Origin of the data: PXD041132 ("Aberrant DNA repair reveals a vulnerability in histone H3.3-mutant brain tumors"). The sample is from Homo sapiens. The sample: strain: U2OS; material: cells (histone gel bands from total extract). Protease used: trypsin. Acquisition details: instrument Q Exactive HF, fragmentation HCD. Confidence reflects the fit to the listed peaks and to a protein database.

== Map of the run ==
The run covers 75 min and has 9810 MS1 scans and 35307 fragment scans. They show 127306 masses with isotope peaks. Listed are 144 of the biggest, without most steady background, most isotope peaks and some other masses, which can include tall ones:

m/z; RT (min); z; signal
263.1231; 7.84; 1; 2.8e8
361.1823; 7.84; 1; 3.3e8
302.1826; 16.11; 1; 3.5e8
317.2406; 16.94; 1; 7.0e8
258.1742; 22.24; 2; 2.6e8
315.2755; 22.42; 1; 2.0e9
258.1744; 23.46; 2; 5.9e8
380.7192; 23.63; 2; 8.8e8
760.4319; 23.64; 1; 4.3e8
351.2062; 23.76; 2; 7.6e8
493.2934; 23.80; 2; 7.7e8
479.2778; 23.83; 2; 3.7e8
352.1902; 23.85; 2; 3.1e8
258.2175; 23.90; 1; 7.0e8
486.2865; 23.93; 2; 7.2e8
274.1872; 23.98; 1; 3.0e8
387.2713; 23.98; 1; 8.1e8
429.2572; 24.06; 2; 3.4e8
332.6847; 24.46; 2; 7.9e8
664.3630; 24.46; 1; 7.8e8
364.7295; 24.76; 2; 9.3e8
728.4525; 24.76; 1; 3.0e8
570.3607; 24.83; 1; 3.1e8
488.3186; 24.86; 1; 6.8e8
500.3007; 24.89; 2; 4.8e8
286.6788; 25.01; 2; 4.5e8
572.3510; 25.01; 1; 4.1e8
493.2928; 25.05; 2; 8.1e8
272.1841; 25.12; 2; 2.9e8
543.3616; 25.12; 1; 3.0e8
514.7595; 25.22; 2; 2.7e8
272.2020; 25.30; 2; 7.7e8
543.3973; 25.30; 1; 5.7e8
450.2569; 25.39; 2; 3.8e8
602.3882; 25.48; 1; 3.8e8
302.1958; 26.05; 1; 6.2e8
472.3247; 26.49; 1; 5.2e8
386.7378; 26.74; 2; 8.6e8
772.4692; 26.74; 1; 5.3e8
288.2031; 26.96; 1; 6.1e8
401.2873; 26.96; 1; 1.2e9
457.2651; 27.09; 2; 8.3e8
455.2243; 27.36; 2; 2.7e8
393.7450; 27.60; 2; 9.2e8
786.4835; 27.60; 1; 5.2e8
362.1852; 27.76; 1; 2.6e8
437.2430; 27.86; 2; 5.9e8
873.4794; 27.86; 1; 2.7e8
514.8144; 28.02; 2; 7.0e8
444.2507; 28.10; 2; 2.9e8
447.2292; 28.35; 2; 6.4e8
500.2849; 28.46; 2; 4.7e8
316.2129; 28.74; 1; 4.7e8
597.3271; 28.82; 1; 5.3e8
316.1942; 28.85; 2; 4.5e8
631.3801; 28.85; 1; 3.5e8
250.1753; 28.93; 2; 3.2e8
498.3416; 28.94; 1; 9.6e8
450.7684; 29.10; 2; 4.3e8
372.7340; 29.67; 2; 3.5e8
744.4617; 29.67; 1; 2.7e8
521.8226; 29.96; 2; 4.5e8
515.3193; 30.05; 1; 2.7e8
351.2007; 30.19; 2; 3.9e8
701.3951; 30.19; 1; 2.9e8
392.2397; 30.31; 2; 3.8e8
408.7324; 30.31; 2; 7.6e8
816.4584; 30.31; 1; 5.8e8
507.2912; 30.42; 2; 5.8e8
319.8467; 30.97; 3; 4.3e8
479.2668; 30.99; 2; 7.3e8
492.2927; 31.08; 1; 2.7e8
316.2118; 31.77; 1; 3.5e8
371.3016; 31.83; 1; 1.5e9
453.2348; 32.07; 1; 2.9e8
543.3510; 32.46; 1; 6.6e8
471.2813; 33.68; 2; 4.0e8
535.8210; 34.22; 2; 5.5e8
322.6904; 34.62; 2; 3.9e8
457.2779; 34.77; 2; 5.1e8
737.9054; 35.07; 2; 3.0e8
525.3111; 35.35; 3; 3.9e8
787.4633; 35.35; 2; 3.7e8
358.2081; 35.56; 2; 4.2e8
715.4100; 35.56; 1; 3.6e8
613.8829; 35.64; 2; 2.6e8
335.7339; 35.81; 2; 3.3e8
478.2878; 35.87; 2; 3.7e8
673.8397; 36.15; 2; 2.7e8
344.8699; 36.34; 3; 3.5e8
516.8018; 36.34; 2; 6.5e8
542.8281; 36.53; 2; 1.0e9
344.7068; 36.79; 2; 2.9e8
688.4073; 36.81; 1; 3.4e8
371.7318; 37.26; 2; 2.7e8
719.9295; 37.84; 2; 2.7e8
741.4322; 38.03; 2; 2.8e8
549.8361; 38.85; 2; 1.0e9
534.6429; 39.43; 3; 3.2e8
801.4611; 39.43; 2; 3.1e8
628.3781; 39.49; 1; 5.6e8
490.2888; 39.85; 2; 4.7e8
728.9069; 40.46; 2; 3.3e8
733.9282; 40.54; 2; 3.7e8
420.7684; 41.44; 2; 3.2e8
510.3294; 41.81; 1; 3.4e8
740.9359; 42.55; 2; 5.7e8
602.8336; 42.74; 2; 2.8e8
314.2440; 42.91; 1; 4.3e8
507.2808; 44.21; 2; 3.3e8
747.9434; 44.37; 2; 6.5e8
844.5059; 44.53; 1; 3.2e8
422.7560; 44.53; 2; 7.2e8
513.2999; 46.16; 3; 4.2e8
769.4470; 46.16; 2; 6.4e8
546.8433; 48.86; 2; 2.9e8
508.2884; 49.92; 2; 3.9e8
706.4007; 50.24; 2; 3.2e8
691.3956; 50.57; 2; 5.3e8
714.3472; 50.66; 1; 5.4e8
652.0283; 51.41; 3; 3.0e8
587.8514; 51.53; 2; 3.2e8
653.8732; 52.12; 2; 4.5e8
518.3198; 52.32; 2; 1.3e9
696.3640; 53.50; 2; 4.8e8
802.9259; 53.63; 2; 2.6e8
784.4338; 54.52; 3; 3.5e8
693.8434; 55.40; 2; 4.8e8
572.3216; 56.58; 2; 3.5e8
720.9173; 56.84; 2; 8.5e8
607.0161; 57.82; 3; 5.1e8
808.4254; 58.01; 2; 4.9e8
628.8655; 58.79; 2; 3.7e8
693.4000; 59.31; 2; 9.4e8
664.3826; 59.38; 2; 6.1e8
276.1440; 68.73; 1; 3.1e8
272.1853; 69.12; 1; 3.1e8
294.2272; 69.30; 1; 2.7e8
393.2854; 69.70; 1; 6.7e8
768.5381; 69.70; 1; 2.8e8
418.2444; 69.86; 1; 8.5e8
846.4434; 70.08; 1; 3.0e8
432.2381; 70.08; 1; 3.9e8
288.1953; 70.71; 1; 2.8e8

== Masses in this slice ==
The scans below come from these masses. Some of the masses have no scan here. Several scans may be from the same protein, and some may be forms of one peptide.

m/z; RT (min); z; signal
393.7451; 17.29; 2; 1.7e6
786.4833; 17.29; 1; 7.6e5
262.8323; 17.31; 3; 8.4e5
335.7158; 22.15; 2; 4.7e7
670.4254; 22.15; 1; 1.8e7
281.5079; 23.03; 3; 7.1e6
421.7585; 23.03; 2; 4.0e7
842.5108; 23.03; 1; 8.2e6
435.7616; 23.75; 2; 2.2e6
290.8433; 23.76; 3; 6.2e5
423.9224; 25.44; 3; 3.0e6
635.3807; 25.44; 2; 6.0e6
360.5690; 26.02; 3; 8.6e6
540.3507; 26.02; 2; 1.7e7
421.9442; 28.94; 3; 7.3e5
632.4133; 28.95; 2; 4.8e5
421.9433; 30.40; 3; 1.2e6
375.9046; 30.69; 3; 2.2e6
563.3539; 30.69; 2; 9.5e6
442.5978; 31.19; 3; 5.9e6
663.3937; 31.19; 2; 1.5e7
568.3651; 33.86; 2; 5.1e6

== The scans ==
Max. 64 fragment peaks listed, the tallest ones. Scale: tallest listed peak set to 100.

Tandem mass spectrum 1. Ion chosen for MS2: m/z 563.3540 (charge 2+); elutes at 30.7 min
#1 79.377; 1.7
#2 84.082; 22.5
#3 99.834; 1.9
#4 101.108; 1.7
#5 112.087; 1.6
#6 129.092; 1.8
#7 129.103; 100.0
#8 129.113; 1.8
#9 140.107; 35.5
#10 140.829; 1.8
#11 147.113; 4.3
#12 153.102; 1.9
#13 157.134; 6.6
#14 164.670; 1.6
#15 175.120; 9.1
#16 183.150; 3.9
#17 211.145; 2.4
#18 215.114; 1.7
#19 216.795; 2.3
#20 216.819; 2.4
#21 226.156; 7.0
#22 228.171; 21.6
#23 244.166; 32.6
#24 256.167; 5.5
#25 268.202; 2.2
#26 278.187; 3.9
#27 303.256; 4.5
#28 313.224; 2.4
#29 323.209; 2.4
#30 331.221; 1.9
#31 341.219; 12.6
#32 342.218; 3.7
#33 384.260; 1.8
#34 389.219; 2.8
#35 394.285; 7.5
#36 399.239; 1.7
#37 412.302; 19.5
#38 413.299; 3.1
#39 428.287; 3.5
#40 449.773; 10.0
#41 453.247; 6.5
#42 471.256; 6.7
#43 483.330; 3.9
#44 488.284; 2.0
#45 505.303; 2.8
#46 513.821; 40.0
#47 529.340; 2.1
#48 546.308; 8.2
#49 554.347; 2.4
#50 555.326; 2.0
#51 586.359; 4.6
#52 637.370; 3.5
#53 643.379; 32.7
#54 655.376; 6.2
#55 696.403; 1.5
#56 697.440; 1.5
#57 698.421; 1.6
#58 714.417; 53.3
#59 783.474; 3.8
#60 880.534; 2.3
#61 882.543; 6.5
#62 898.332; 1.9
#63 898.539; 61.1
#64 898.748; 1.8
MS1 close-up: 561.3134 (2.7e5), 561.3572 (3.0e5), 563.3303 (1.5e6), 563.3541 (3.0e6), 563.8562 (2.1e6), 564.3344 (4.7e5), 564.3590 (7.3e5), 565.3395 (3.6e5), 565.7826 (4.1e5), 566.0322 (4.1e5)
Annotated peaks:
y1: 147.113
y2: 244.166
y3: 428.287
y4: 529.340
y5: 586.359
y6: 643.379
y7: 714.417
y8: 898.539
y8 2+: 449.773
y9 2+: 513.821
b2: 228.171
b4: 483.330
b7: 698.421
b8: 882.543
y1-H2O: 129.103
y2-H2O: 226.156
y7-H2O: 696.403
y8-H2O: 880.534
y9-NH3 2+: 505.303
b2-NH3: 211.145
b3-H2O: 394.285
prec-H2O 2+: 554.347
int K(+56.03)A: 256.167
int KK(+56.03): 313.224
int KK(+56.03)A: 384.260
K-NH3 immonium: 84.082
K immonium: 101.108
Possible sequences:
1. VKK(+56.03)AGGTK(+56.03)PK: 90%

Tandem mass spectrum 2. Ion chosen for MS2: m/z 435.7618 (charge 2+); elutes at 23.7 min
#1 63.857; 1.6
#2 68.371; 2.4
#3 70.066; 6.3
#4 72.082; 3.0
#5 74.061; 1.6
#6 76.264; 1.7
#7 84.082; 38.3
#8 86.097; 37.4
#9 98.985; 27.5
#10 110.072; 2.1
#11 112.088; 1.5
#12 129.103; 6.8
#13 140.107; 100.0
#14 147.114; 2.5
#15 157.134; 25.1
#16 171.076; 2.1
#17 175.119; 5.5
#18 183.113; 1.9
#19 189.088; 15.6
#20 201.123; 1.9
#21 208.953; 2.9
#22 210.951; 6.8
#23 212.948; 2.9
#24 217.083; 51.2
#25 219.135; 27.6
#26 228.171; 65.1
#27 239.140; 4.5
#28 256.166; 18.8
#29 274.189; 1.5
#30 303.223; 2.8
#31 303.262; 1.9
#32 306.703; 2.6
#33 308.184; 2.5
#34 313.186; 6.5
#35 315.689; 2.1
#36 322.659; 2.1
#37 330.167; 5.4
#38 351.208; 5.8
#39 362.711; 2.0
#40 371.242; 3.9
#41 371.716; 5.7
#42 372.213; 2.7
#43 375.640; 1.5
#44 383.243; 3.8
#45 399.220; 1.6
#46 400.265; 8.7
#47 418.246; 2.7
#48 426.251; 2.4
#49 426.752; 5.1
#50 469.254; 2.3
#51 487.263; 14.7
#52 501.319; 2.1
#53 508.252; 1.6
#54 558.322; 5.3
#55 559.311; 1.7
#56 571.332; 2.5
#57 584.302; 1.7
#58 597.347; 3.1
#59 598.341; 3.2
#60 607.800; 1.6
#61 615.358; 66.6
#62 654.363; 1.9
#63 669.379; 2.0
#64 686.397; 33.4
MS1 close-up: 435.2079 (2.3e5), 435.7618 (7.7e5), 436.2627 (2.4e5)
Annotated peaks:
y1: 147.114
y3: 400.265
y4: 501.319
y6: 615.358
y6 2+: 308.184
y7: 686.397
b2: 256.166
b3: 313.186
b7 2+: 362.711
y1-H2O: 129.103
y3-NH3: 383.243
y6-H2O: 597.347
y6-NH3: 598.341
y7-NH3: 669.379
b2-NH3: 239.140
a1: 157.134
a2: 228.171
prec-H2O 2+: 426.752
P immonium: 70.066
T immonium: 74.061
K-NH3 immonium: 84.082
R-NH3 immonium: 112.088
Possible sequences:
1. K(+56.03)AGGTPRK: 90%

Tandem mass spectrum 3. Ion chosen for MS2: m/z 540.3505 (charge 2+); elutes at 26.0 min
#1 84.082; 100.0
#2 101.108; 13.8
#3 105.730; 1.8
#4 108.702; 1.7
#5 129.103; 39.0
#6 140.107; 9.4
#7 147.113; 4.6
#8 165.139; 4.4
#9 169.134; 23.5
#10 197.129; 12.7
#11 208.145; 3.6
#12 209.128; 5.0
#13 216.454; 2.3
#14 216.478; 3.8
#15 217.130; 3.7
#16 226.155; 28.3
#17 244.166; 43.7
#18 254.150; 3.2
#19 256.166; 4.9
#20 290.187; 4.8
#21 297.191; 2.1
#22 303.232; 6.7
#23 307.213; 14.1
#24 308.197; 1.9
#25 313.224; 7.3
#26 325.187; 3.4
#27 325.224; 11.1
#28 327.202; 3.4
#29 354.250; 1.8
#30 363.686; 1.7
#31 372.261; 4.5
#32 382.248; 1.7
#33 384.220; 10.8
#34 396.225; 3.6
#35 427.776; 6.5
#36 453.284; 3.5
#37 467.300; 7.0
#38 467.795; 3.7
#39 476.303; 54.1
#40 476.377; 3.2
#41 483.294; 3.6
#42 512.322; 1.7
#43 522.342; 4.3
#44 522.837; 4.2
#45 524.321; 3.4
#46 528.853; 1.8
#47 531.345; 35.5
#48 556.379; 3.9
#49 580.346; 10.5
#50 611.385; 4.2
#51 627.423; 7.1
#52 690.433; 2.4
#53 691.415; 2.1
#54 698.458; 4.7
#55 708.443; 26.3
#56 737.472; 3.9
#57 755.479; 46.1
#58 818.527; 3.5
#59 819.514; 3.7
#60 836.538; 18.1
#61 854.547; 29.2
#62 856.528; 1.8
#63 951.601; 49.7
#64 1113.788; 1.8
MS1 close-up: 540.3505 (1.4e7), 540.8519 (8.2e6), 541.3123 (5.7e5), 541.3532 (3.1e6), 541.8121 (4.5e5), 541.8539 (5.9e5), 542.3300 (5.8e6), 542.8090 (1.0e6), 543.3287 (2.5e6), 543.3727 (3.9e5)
Annotated peaks:
y1: 147.113
y2: 244.166
y3: 372.261
y4: 556.379
y5: 627.423
y6: 698.458
y7: 755.479
y8: 854.547
y8 2+: 427.776
y9: 951.601
y9 2+: 476.303
b2: 226.155
b3: 325.224
b4: 382.248
b5: 453.284
b6: 524.321
b7: 708.443
b8: 836.538
b9 2+: 467.300
y1-H2O: 129.103
y3-H2O: 354.250
y9-NH3 2+: 467.795
b2-H2O: 208.145
b2-NH3: 209.128
b3-H2O: 307.213
b3-NH3: 308.197
b6-NH3 2+: 254.150
b7-H2O: 690.433
b7-NH3: 691.415
b8-H2O: 818.527
b8-NH3: 819.514
a1: 101.108
prec-H2O 2+: 531.345
int PV-CO: 169.134
int PV: 197.129
int AK(+56.03): 256.166
int K(+56.03)K: 313.224
int PVGA: 325.187
int AAK(+56.03): 327.202
int PVGAA: 396.225
int PVGAAK(+56.03): 580.346
K-NH3 immonium: 84.082
Possible sequences:
1. KPVGAAK(+56.03)KPK: 90%

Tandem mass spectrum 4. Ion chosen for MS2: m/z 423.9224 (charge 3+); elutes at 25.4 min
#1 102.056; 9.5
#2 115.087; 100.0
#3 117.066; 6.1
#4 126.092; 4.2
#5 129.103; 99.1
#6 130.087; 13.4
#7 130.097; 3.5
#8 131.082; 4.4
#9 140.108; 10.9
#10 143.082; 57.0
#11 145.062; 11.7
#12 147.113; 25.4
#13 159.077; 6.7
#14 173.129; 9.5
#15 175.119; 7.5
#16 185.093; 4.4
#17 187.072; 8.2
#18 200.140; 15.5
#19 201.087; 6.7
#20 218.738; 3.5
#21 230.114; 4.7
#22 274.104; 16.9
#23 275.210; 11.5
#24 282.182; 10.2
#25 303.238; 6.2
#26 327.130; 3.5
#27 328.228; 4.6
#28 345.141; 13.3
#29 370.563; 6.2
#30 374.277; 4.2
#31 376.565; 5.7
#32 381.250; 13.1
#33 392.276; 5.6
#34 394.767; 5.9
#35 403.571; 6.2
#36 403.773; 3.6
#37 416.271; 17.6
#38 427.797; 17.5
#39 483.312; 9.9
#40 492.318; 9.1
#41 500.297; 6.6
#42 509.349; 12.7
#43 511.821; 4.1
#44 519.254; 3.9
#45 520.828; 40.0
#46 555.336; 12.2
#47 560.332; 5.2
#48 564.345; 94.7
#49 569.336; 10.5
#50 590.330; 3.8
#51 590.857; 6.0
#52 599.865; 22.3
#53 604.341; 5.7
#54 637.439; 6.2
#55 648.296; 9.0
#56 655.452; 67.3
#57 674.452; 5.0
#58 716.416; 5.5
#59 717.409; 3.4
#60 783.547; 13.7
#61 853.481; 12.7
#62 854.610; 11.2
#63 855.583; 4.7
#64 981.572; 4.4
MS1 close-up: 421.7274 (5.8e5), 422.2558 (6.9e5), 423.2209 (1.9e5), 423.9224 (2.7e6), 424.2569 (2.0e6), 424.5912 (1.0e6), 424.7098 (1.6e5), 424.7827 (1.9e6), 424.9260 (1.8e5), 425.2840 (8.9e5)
Annotated peaks:
y1: 147.113
y2: 275.210
y3: 374.277
y5: 655.452
y5 2+: 328.228
y6: 783.547
y6 2+: 392.276
y7 2+: 427.797
y8 2+: 492.318
y9 2+: 520.828
y10 2+: 564.345
y10 3+: 376.565
y11 2+: 599.865
b2: 143.082
b3: 230.114
y1-H2O: 129.103
y1-NH3: 130.087
y8-H2O 2+: 483.312
y9-H2O 2+: 511.821
y10-H2O 2+: 555.336
y11-H2O 2+: 590.857
a2: 115.087
int SG-CO: 117.066
int AS-CO: 131.082
int SG: 145.062
int AS: 159.077
int GE: 187.072
int AK: 200.140
int EA: 201.087
int SGE: 274.104
int PK(+56.03): 282.182
int ASGE: 345.141
int PK(+56.03)V: 381.250
int KPK(+56.03)V: 509.349
E immonium: 102.056
Possible sequences:
1. AASGEAKPK(+56.03)VKK: 85%

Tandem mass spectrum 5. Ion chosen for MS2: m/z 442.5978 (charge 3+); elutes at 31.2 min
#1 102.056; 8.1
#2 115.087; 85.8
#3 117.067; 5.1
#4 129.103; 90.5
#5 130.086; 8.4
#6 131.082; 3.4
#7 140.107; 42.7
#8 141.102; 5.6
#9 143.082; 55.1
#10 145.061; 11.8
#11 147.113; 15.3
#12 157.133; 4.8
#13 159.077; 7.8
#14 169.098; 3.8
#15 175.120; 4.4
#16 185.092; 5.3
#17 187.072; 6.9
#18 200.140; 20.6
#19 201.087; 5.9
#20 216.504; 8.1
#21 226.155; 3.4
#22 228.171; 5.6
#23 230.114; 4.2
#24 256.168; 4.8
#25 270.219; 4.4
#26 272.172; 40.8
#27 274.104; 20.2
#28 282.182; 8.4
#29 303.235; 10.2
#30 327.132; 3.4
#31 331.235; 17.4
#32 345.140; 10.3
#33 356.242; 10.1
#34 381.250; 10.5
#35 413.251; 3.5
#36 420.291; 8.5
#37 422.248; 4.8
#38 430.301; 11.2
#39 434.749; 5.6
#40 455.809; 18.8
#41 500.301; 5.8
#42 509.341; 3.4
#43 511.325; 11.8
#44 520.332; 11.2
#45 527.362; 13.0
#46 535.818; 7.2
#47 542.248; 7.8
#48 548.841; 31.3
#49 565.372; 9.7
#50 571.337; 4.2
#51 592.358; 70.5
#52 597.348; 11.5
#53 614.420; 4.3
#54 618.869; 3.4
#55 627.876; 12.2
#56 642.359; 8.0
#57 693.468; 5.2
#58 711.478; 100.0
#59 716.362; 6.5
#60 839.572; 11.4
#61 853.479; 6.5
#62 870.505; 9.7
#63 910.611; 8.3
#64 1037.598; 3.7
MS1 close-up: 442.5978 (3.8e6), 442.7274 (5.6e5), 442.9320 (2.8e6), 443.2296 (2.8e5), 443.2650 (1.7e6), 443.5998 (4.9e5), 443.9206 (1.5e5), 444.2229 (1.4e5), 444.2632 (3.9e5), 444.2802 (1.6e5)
Compared with scan 4, this peptide measures about 56.03 Da heavier. Shared peaks include that scan's b2, b3 and y1. Shifted by that mass, divided by the ion's charge: scan 4's y2 to 331.235, y3 to 430.301, y5 to 711.478, y5 2+ to 356.242, y6 to 839.572.
Annotated peaks:
y1: 147.113
y2: 331.235
y3: 430.301
y4: 614.420
y5: 711.478
y5 2+: 356.242
y6: 839.572
y6 2+: 420.291
y7: 910.611
y7 2+: 455.809
y8 2+: 520.332
y9 2+: 548.841
y10 2+: 592.358
y11 2+: 627.876
b2: 143.082
b3: 230.114
y1-H2O: 129.103
y1-NH3: 130.086
y8-H2O 2+: 511.325
y11-H2O 2+: 618.869
a2: 115.087
int SG-CO: 117.067
int AS-CO: 131.082
int SG: 145.061
int AS: 159.077
int GE: 187.072
int AK: 200.140
int EA: 201.087
int KP: 226.155
int SGE: 274.104
int PK(+56.03): 282.182
int ASGE: 345.140
int PK(+56.03)V: 381.250
int PK(+56.03)VK(+56.03): 565.372
E immonium: 102.056
Possible sequences:
1. AASGEAKPK(+56.03)VK(+56.03)K: 90%

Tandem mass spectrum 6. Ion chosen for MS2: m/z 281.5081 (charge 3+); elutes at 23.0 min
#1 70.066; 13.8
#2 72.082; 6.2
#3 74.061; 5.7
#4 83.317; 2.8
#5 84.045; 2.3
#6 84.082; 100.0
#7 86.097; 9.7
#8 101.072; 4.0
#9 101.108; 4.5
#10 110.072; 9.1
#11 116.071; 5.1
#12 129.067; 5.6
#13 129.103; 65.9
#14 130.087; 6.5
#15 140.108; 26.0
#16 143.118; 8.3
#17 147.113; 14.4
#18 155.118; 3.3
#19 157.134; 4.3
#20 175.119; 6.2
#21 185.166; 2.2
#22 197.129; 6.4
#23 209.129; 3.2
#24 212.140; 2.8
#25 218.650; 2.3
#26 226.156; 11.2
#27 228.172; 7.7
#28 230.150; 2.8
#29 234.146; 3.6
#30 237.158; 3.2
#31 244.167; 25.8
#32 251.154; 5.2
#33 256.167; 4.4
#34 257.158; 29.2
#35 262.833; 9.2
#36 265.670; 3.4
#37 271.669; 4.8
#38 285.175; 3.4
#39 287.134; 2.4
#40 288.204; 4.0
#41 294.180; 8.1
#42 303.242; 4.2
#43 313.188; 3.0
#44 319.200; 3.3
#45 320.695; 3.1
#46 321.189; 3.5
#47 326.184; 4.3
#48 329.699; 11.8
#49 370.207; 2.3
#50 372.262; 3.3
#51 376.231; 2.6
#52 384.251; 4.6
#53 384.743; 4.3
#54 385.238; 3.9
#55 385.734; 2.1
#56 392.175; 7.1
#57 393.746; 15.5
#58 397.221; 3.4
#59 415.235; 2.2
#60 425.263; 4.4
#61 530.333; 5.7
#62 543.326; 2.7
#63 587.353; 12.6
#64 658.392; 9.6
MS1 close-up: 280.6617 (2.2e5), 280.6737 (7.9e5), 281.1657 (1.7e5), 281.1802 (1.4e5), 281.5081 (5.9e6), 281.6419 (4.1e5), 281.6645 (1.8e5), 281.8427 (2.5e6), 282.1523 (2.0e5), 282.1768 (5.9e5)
Annotated peaks:
y1: 147.113
y1 2+: 74.061
y2: 244.167
y3: 372.262
y4 2+: 237.158
y5: 530.333
y5 2+: 265.670
y6: 587.353
y6 2+: 294.180
y7: 658.392
y7 2+: 329.699
b2: 256.167
b3: 313.188
b4: 370.207
y1-H2O: 129.103
y1-NH3: 130.087
y2-H2O: 226.156
y5-NH3 2+: 257.158
y6-H2O 2+: 285.175
y7-H2O 2+: 320.695
y7-NH3 2+: 321.189
a1: 157.134
a2: 228.172
int AGGT: 287.134
P immonium: 70.066
K-NH3 immonium: 84.082
K immonium: 101.108
Possible sequences:
1. K(+56.03)AGGTKPK: 85%

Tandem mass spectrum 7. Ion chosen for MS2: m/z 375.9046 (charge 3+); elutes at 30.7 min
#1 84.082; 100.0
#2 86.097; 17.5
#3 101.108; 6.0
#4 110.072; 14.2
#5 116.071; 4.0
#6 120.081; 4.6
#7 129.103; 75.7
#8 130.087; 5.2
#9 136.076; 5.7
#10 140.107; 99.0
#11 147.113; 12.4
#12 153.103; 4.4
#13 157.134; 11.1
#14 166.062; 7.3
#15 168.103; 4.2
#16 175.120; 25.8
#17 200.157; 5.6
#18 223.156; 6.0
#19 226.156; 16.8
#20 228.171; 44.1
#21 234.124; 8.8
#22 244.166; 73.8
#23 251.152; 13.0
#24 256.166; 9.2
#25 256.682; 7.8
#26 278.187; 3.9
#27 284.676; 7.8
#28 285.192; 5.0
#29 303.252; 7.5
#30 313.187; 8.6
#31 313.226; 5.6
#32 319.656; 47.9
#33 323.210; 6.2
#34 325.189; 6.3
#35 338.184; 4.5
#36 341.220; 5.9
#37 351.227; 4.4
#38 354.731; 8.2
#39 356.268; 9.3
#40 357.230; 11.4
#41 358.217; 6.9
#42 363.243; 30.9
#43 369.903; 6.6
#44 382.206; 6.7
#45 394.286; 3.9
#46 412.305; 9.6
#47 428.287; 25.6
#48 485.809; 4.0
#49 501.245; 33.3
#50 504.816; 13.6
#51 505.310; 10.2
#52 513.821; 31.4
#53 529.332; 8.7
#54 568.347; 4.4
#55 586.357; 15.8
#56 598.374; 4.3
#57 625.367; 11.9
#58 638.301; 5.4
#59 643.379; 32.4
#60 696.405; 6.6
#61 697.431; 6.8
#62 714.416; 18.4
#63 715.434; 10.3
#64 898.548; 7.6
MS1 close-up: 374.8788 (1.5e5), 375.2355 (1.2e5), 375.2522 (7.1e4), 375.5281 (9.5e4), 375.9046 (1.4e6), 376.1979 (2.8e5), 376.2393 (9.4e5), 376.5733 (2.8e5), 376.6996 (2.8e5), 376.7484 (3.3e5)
Same neutral mass as scan 1, at another charge and at about the same time. Recurring here: that scan's y1, y2, y3, y4, y5, y6, y7 and y9 2+.
Annotated peaks:
y1: 147.113
y2: 244.166
y3: 428.287
y4: 529.332
y5: 586.357
y6: 643.379
y7: 714.416
y9 2+: 513.821
b2: 228.171
y1-H2O: 129.103
y1-NH3: 130.087
y2-H2O: 226.156
y4-H2O 2+: 256.166
y5-H2O: 568.347
y5-H2O 2+: 284.676
y6-H2O: 625.367
y6-H2O 2+: 313.187
y7-H2O: 696.405
y9-H2O 2+: 504.816
y9-NH3 2+: 505.310
b3-H2O: 394.286
prec-H2O 3+: 369.903
K-NH3 immonium: 84.082
K immonium: 101.108
Possible sequences:
1. VKK(+56.03)AGGTK(+56.03)PK: 80%
2. VK(+56.03)KAGGTK(+56.03)PK: 10%
Positional isomers that this scan does not fully resolve.

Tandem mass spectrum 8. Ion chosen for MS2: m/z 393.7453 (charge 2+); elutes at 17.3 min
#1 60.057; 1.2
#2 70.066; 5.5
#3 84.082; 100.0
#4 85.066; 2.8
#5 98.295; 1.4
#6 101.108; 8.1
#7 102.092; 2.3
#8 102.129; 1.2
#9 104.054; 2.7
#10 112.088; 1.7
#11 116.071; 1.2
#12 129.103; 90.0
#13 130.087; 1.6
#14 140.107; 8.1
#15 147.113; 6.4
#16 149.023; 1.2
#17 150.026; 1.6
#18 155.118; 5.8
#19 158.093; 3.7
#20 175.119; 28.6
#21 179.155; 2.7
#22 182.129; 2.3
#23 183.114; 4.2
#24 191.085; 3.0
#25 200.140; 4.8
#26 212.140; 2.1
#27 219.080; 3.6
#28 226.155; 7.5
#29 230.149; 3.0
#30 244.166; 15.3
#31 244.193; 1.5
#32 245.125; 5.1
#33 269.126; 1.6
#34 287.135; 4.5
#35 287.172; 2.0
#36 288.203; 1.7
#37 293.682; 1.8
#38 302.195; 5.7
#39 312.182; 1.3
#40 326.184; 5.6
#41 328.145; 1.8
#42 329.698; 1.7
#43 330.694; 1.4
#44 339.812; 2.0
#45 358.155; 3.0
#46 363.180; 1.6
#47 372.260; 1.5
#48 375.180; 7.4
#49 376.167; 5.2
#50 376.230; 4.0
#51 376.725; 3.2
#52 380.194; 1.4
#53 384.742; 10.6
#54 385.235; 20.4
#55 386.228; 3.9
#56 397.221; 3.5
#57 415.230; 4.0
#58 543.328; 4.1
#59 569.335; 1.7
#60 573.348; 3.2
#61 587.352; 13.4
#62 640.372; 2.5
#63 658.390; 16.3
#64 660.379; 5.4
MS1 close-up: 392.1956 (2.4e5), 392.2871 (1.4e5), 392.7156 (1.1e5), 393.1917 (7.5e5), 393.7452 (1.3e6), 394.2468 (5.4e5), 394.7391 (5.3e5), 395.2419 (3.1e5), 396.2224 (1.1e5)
Against scan 6, this peptide measures about 56.03 Da lighter. Shared peaks include scan 6's y1, y2, y3, y6, y7 and y7 2+. Shifted by that mass: scan 6's b2 to 200.140.
Annotated peaks:
y1: 147.113
y2: 244.166
y3: 372.260
y6: 587.352
y7: 658.390
y7 2+: 329.698
b2: 200.140
b5: 415.230
b6: 543.328
b7: 640.372
y1-H2O: 129.103
y1-NH3: 130.087
y2-H2O: 226.155
b2-H2O: 182.129
b2-NH3: 183.114
b5-H2O: 397.221
b7-NH3 2+: 312.182
a1: 101.108
prec-H2O 2+: 384.742
prec-NH3 2+: 385.235
int AGGT: 287.135
int GTK: 287.172
P immonium: 70.066
K-NH3 immonium: 84.082
Possible sequences:
1. KAGGTKPK: 99%

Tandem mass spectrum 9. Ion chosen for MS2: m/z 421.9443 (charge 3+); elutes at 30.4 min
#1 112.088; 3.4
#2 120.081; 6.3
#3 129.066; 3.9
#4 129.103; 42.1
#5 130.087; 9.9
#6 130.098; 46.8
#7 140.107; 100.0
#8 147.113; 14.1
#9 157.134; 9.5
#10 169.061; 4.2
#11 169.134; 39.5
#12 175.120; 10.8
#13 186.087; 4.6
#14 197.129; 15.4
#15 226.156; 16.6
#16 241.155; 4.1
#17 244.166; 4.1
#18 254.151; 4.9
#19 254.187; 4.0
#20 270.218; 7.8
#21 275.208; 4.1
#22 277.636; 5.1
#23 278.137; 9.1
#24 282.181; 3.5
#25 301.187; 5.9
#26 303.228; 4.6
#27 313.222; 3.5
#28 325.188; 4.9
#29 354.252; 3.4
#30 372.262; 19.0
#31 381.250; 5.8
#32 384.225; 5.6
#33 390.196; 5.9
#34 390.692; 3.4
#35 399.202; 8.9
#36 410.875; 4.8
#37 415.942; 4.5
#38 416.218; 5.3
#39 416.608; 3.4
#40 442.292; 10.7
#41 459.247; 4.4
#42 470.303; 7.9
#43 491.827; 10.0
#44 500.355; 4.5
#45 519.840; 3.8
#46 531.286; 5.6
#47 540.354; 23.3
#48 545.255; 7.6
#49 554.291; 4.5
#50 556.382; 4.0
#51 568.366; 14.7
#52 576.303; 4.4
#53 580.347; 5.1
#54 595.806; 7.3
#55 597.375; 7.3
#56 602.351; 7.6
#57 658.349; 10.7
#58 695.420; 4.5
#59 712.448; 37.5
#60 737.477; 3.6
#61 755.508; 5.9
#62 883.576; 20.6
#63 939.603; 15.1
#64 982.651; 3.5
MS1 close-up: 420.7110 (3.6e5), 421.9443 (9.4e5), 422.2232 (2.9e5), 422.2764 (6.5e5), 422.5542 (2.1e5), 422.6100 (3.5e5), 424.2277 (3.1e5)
Annotated peaks:
y1: 147.113
y2: 275.208
y3: 372.262
y4: 556.382
y6: 755.508
y8: 883.576
y8 2+: 442.292
y9: 982.651
y9 2+: 491.827
y10 2+: 540.354
b2: 282.181
b3: 381.250
b6: 580.347
y1-H2O: 129.103
y1-NH3: 130.087
y3-H2O: 354.252
a1: 157.134
a2: 254.187
prec-H2O 3+: 415.942
int PVG: 254.151
int PVGA: 325.188
Possible sequences:
1. K(+56.03)PVGAAKK(+56.03)PKK: 45%
2. K(+56.03)PVGAAK(+56.03)KPKK: 35%
Positional isomers that this scan does not fully resolve.

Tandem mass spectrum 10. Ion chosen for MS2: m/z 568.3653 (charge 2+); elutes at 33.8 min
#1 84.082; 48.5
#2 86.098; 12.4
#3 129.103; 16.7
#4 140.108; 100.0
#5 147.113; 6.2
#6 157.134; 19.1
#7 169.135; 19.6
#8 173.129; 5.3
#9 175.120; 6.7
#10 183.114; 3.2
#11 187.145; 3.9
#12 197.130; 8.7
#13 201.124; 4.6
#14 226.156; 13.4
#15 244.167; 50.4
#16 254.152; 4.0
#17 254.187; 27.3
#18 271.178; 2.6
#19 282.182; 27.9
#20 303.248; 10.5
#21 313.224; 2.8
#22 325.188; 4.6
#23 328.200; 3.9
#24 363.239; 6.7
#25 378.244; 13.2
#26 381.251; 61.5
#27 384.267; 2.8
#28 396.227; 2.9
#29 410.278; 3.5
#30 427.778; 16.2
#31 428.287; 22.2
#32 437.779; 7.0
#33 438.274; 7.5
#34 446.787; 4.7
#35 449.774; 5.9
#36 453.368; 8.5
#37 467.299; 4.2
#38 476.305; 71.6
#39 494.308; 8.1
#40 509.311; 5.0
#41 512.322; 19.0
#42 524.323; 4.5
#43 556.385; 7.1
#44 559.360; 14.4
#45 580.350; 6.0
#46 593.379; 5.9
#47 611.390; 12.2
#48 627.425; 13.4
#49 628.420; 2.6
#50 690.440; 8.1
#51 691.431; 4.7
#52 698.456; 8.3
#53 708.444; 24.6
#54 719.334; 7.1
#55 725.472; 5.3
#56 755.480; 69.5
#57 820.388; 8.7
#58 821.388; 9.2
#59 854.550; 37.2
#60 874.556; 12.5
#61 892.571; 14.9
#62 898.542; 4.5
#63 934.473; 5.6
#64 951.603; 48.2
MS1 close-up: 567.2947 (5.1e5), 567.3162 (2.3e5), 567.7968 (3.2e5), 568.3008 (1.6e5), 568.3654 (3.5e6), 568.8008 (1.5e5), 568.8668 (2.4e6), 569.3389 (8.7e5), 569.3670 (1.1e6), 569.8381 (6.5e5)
Against scan 3, the neutral mass is about 56.03 Da heavier. Shared peaks include scan 3's y4, y5, y6, y7, y8, y8 2+, y9 and y9 2+. Moved by the same mass: that scan's b2 to 282.182, b3 to 381.251, b4 to 438.274, b5 to 509.311, b6 to 580.350.
Annotated peaks:
y1: 147.113
y2: 244.167
y3: 428.287
y4: 556.385
y5: 627.425
y6: 698.456
y7: 755.480
y7 2+: 378.244
y8: 854.550
y8 2+: 427.778
y9: 951.603
y9 2+: 476.305
b2: 282.182
b3: 381.251
b4: 438.274
b5: 509.311
b6: 580.350
b7: 708.444
b8: 892.571
b8 2+: 446.787
y1-H2O: 129.103
y2-H2O: 226.156
y3-H2O: 410.278
b3-H2O: 363.239
b7-H2O: 690.440
b8-H2O: 874.556
b8-H2O 2+: 437.779
a1: 157.134
a2: 254.187
prec-H2O 2+: 559.360
int PV-CO: 169.135
int PV: 197.130
int PVG: 254.152
int AAK: 271.178
int KK(+56.03): 313.224
int PVGA: 325.188
int GAAK: 328.200
int PVGAA: 396.227
int PVGAAK: 524.323
K-NH3 immonium: 84.082
Possible sequences:
1. K(+56.03)PVGAAKK(+56.03)PK: 65%
2. (+56.03)-KPVGAAKK(+56.03)PK: 25%
Positional isomers that this scan does not fully resolve.

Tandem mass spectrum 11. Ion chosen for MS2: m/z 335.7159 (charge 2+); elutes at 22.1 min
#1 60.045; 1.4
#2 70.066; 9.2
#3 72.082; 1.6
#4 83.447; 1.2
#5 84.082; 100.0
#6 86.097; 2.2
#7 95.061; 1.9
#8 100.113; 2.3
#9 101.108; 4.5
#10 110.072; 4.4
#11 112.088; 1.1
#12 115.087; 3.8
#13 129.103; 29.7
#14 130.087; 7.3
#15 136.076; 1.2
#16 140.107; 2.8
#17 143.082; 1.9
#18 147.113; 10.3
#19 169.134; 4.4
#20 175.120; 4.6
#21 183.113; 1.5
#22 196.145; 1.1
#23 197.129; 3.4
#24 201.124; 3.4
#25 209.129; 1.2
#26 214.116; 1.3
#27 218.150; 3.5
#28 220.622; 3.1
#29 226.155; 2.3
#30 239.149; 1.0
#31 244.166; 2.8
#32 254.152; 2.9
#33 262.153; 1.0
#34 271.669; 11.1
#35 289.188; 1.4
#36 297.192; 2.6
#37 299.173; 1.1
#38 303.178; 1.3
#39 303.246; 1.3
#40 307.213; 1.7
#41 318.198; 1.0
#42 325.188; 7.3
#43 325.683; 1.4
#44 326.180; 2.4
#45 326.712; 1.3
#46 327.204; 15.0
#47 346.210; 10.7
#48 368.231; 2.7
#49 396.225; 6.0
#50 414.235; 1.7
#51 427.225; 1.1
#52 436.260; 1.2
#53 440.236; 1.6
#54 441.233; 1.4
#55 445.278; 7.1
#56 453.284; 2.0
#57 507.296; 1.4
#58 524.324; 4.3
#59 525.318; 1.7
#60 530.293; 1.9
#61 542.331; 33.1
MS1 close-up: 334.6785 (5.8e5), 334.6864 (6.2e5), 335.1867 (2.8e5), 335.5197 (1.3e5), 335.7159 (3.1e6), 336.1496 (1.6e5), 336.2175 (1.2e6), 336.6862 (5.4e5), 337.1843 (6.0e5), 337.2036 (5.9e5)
Relative to scan 3, this peptide measures about 409.27 Da lighter. The peaks in common include scan 3's b2, b5, b6 and y1. Shifted by that mass: that scan's y5 to 218.150 (y2 here), y6 to 289.188 (y3 here), y7 to 346.210 (y4 here), y8 to 445.278 (y5 here), y9 to 542.331 (y6 here).
Annotated peaks:
y1: 147.113
y2: 218.150
y3: 289.188
y4: 346.210
y5: 445.278
y6: 542.331
y6 2+: 271.669
b2: 226.155
b5: 453.284
b6: 524.324
y1-H2O: 129.103
y1-NH3: 130.087
y2-NH3: 201.124
b2-NH3: 209.129
b3-H2O: 307.213
b4-NH3 2+: 183.113
b5-NH3: 436.260
b6-NH3: 507.296
b6-NH3 2+: 254.152
a1: 101.108
prec-H2O 2+: 326.712
prec-NH3 2+: 327.204
int VGAA: 299.173
int PVGA: 325.188
int PVGAA: 396.225
P immonium: 70.066
V immonium: 72.082
K-NH3 immonium: 84.082
Possible sequences:
1. KPVGAAK: 99%

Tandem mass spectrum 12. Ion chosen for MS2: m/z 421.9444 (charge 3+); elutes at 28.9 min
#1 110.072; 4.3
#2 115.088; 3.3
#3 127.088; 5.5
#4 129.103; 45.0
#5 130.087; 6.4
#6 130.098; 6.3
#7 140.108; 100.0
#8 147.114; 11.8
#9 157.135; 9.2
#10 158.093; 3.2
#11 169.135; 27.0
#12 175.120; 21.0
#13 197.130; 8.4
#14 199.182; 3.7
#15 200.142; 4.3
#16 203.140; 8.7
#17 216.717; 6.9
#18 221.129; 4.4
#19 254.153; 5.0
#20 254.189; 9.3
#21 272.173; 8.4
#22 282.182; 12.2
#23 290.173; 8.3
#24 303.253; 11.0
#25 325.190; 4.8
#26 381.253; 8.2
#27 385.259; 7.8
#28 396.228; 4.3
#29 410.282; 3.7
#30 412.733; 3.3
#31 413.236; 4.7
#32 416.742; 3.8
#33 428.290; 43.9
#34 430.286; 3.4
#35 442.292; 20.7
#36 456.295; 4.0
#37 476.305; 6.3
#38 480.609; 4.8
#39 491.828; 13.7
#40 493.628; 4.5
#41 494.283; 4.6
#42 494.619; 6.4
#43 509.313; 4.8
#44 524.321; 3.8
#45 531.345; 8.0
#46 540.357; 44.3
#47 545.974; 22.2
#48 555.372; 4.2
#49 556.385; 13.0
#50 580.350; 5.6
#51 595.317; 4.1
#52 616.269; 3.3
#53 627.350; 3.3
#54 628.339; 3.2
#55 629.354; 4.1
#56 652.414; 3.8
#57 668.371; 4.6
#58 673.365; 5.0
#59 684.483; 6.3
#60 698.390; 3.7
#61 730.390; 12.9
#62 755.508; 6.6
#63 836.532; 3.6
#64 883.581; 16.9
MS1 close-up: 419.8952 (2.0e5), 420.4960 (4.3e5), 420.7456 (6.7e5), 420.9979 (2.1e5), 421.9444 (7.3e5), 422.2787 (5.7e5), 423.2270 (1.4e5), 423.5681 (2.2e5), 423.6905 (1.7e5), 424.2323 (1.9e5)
Compared with scan 3, the neutral mass is about 184.12 Da heavier. Shared peaks include that scan's b8 and y1. Moved by the same mass: that scan's y2 to 428.290 (y3 here), y3 to 556.385 (y4 here).
Annotated peaks:
y1: 147.114
y3: 428.290
y4: 556.385
y5: 684.483
y6: 755.508
y8: 883.581
y8 2+: 442.292
y9 2+: 491.828
y10 2+: 540.357
b2: 282.182
b3: 381.253
b5: 509.313
b6: 580.350
b8: 836.532
y1-H2O: 129.103
y1-NH3: 130.087
y3-H2O: 410.282
a1: 157.135
a2: 254.189
int PVG: 254.153
int PVGA: 325.190
int PVGAA: 396.228
int PVGAAK: 524.321
Possible sequences:
1. K(+56.03)PVGAAKKPK(+56.03)K: 90%

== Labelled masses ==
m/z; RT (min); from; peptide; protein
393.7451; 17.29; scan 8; KAGGTKPK; H1-2
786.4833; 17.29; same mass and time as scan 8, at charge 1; KAGGTKPK; H1-2
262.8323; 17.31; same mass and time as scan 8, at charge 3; KAGGTKPK; H1-2
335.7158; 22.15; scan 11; KPVGAAK; H1-2
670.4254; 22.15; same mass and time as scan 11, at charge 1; KPVGAAK; H1-2
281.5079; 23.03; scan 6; K(+56.03)AGGTKPK; H1-2
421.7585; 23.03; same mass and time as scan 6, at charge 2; K(+56.03)AGGTKPK; H1-2
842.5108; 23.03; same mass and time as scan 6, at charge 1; K(+56.03)AGGTKPK; H1-2
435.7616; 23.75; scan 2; K(+56.03)AGGTPRK; H1-2
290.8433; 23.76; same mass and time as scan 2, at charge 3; K(+56.03)AGGTPRK; H1-2
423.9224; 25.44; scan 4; AASGEAKPK(+56.03)VKK; H1-2
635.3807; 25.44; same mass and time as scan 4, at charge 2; AASGEAKPK(+56.03)VKK; H1-2
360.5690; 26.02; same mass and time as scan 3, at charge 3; KPVGAAK(+56.03)KPK; H1-2
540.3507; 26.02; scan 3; KPVGAAK(+56.03)KPK; H1-2
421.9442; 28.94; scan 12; K(+56.03)PVGAAKKPK(+56.03)K; H1-2
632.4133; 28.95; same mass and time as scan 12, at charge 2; K(+56.03)PVGAAKKPK(+56.03)K; H1-2
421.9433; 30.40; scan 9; K(+56.03)PVGAAKK(+56.03)PKK (only a guess); H1-2, if the peptide is right
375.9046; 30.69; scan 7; VKK(+56.03)AGGTK(+56.03)PK (site uncertain); H1-2
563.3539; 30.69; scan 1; VKK(+56.03)AGGTK(+56.03)PK; H1-2
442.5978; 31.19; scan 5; AASGEAKPK(+56.03)VK(+56.03)K; H1-2
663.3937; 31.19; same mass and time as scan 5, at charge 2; AASGEAKPK(+56.03)VK(+56.03)K; H1-2
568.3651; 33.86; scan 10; K(+56.03)PVGAAKK(+56.03)PK (site uncertain); H1-2

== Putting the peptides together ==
- Scans 1, 2, 3, 4, 5, 6, 7, 8, 10, 11 and 12: 7 peptides of Histone H1.2 (H1-2, P16403). These scans cover residues 27-34 and 111-140 of its 213 residues. Scan 9 may belong here too.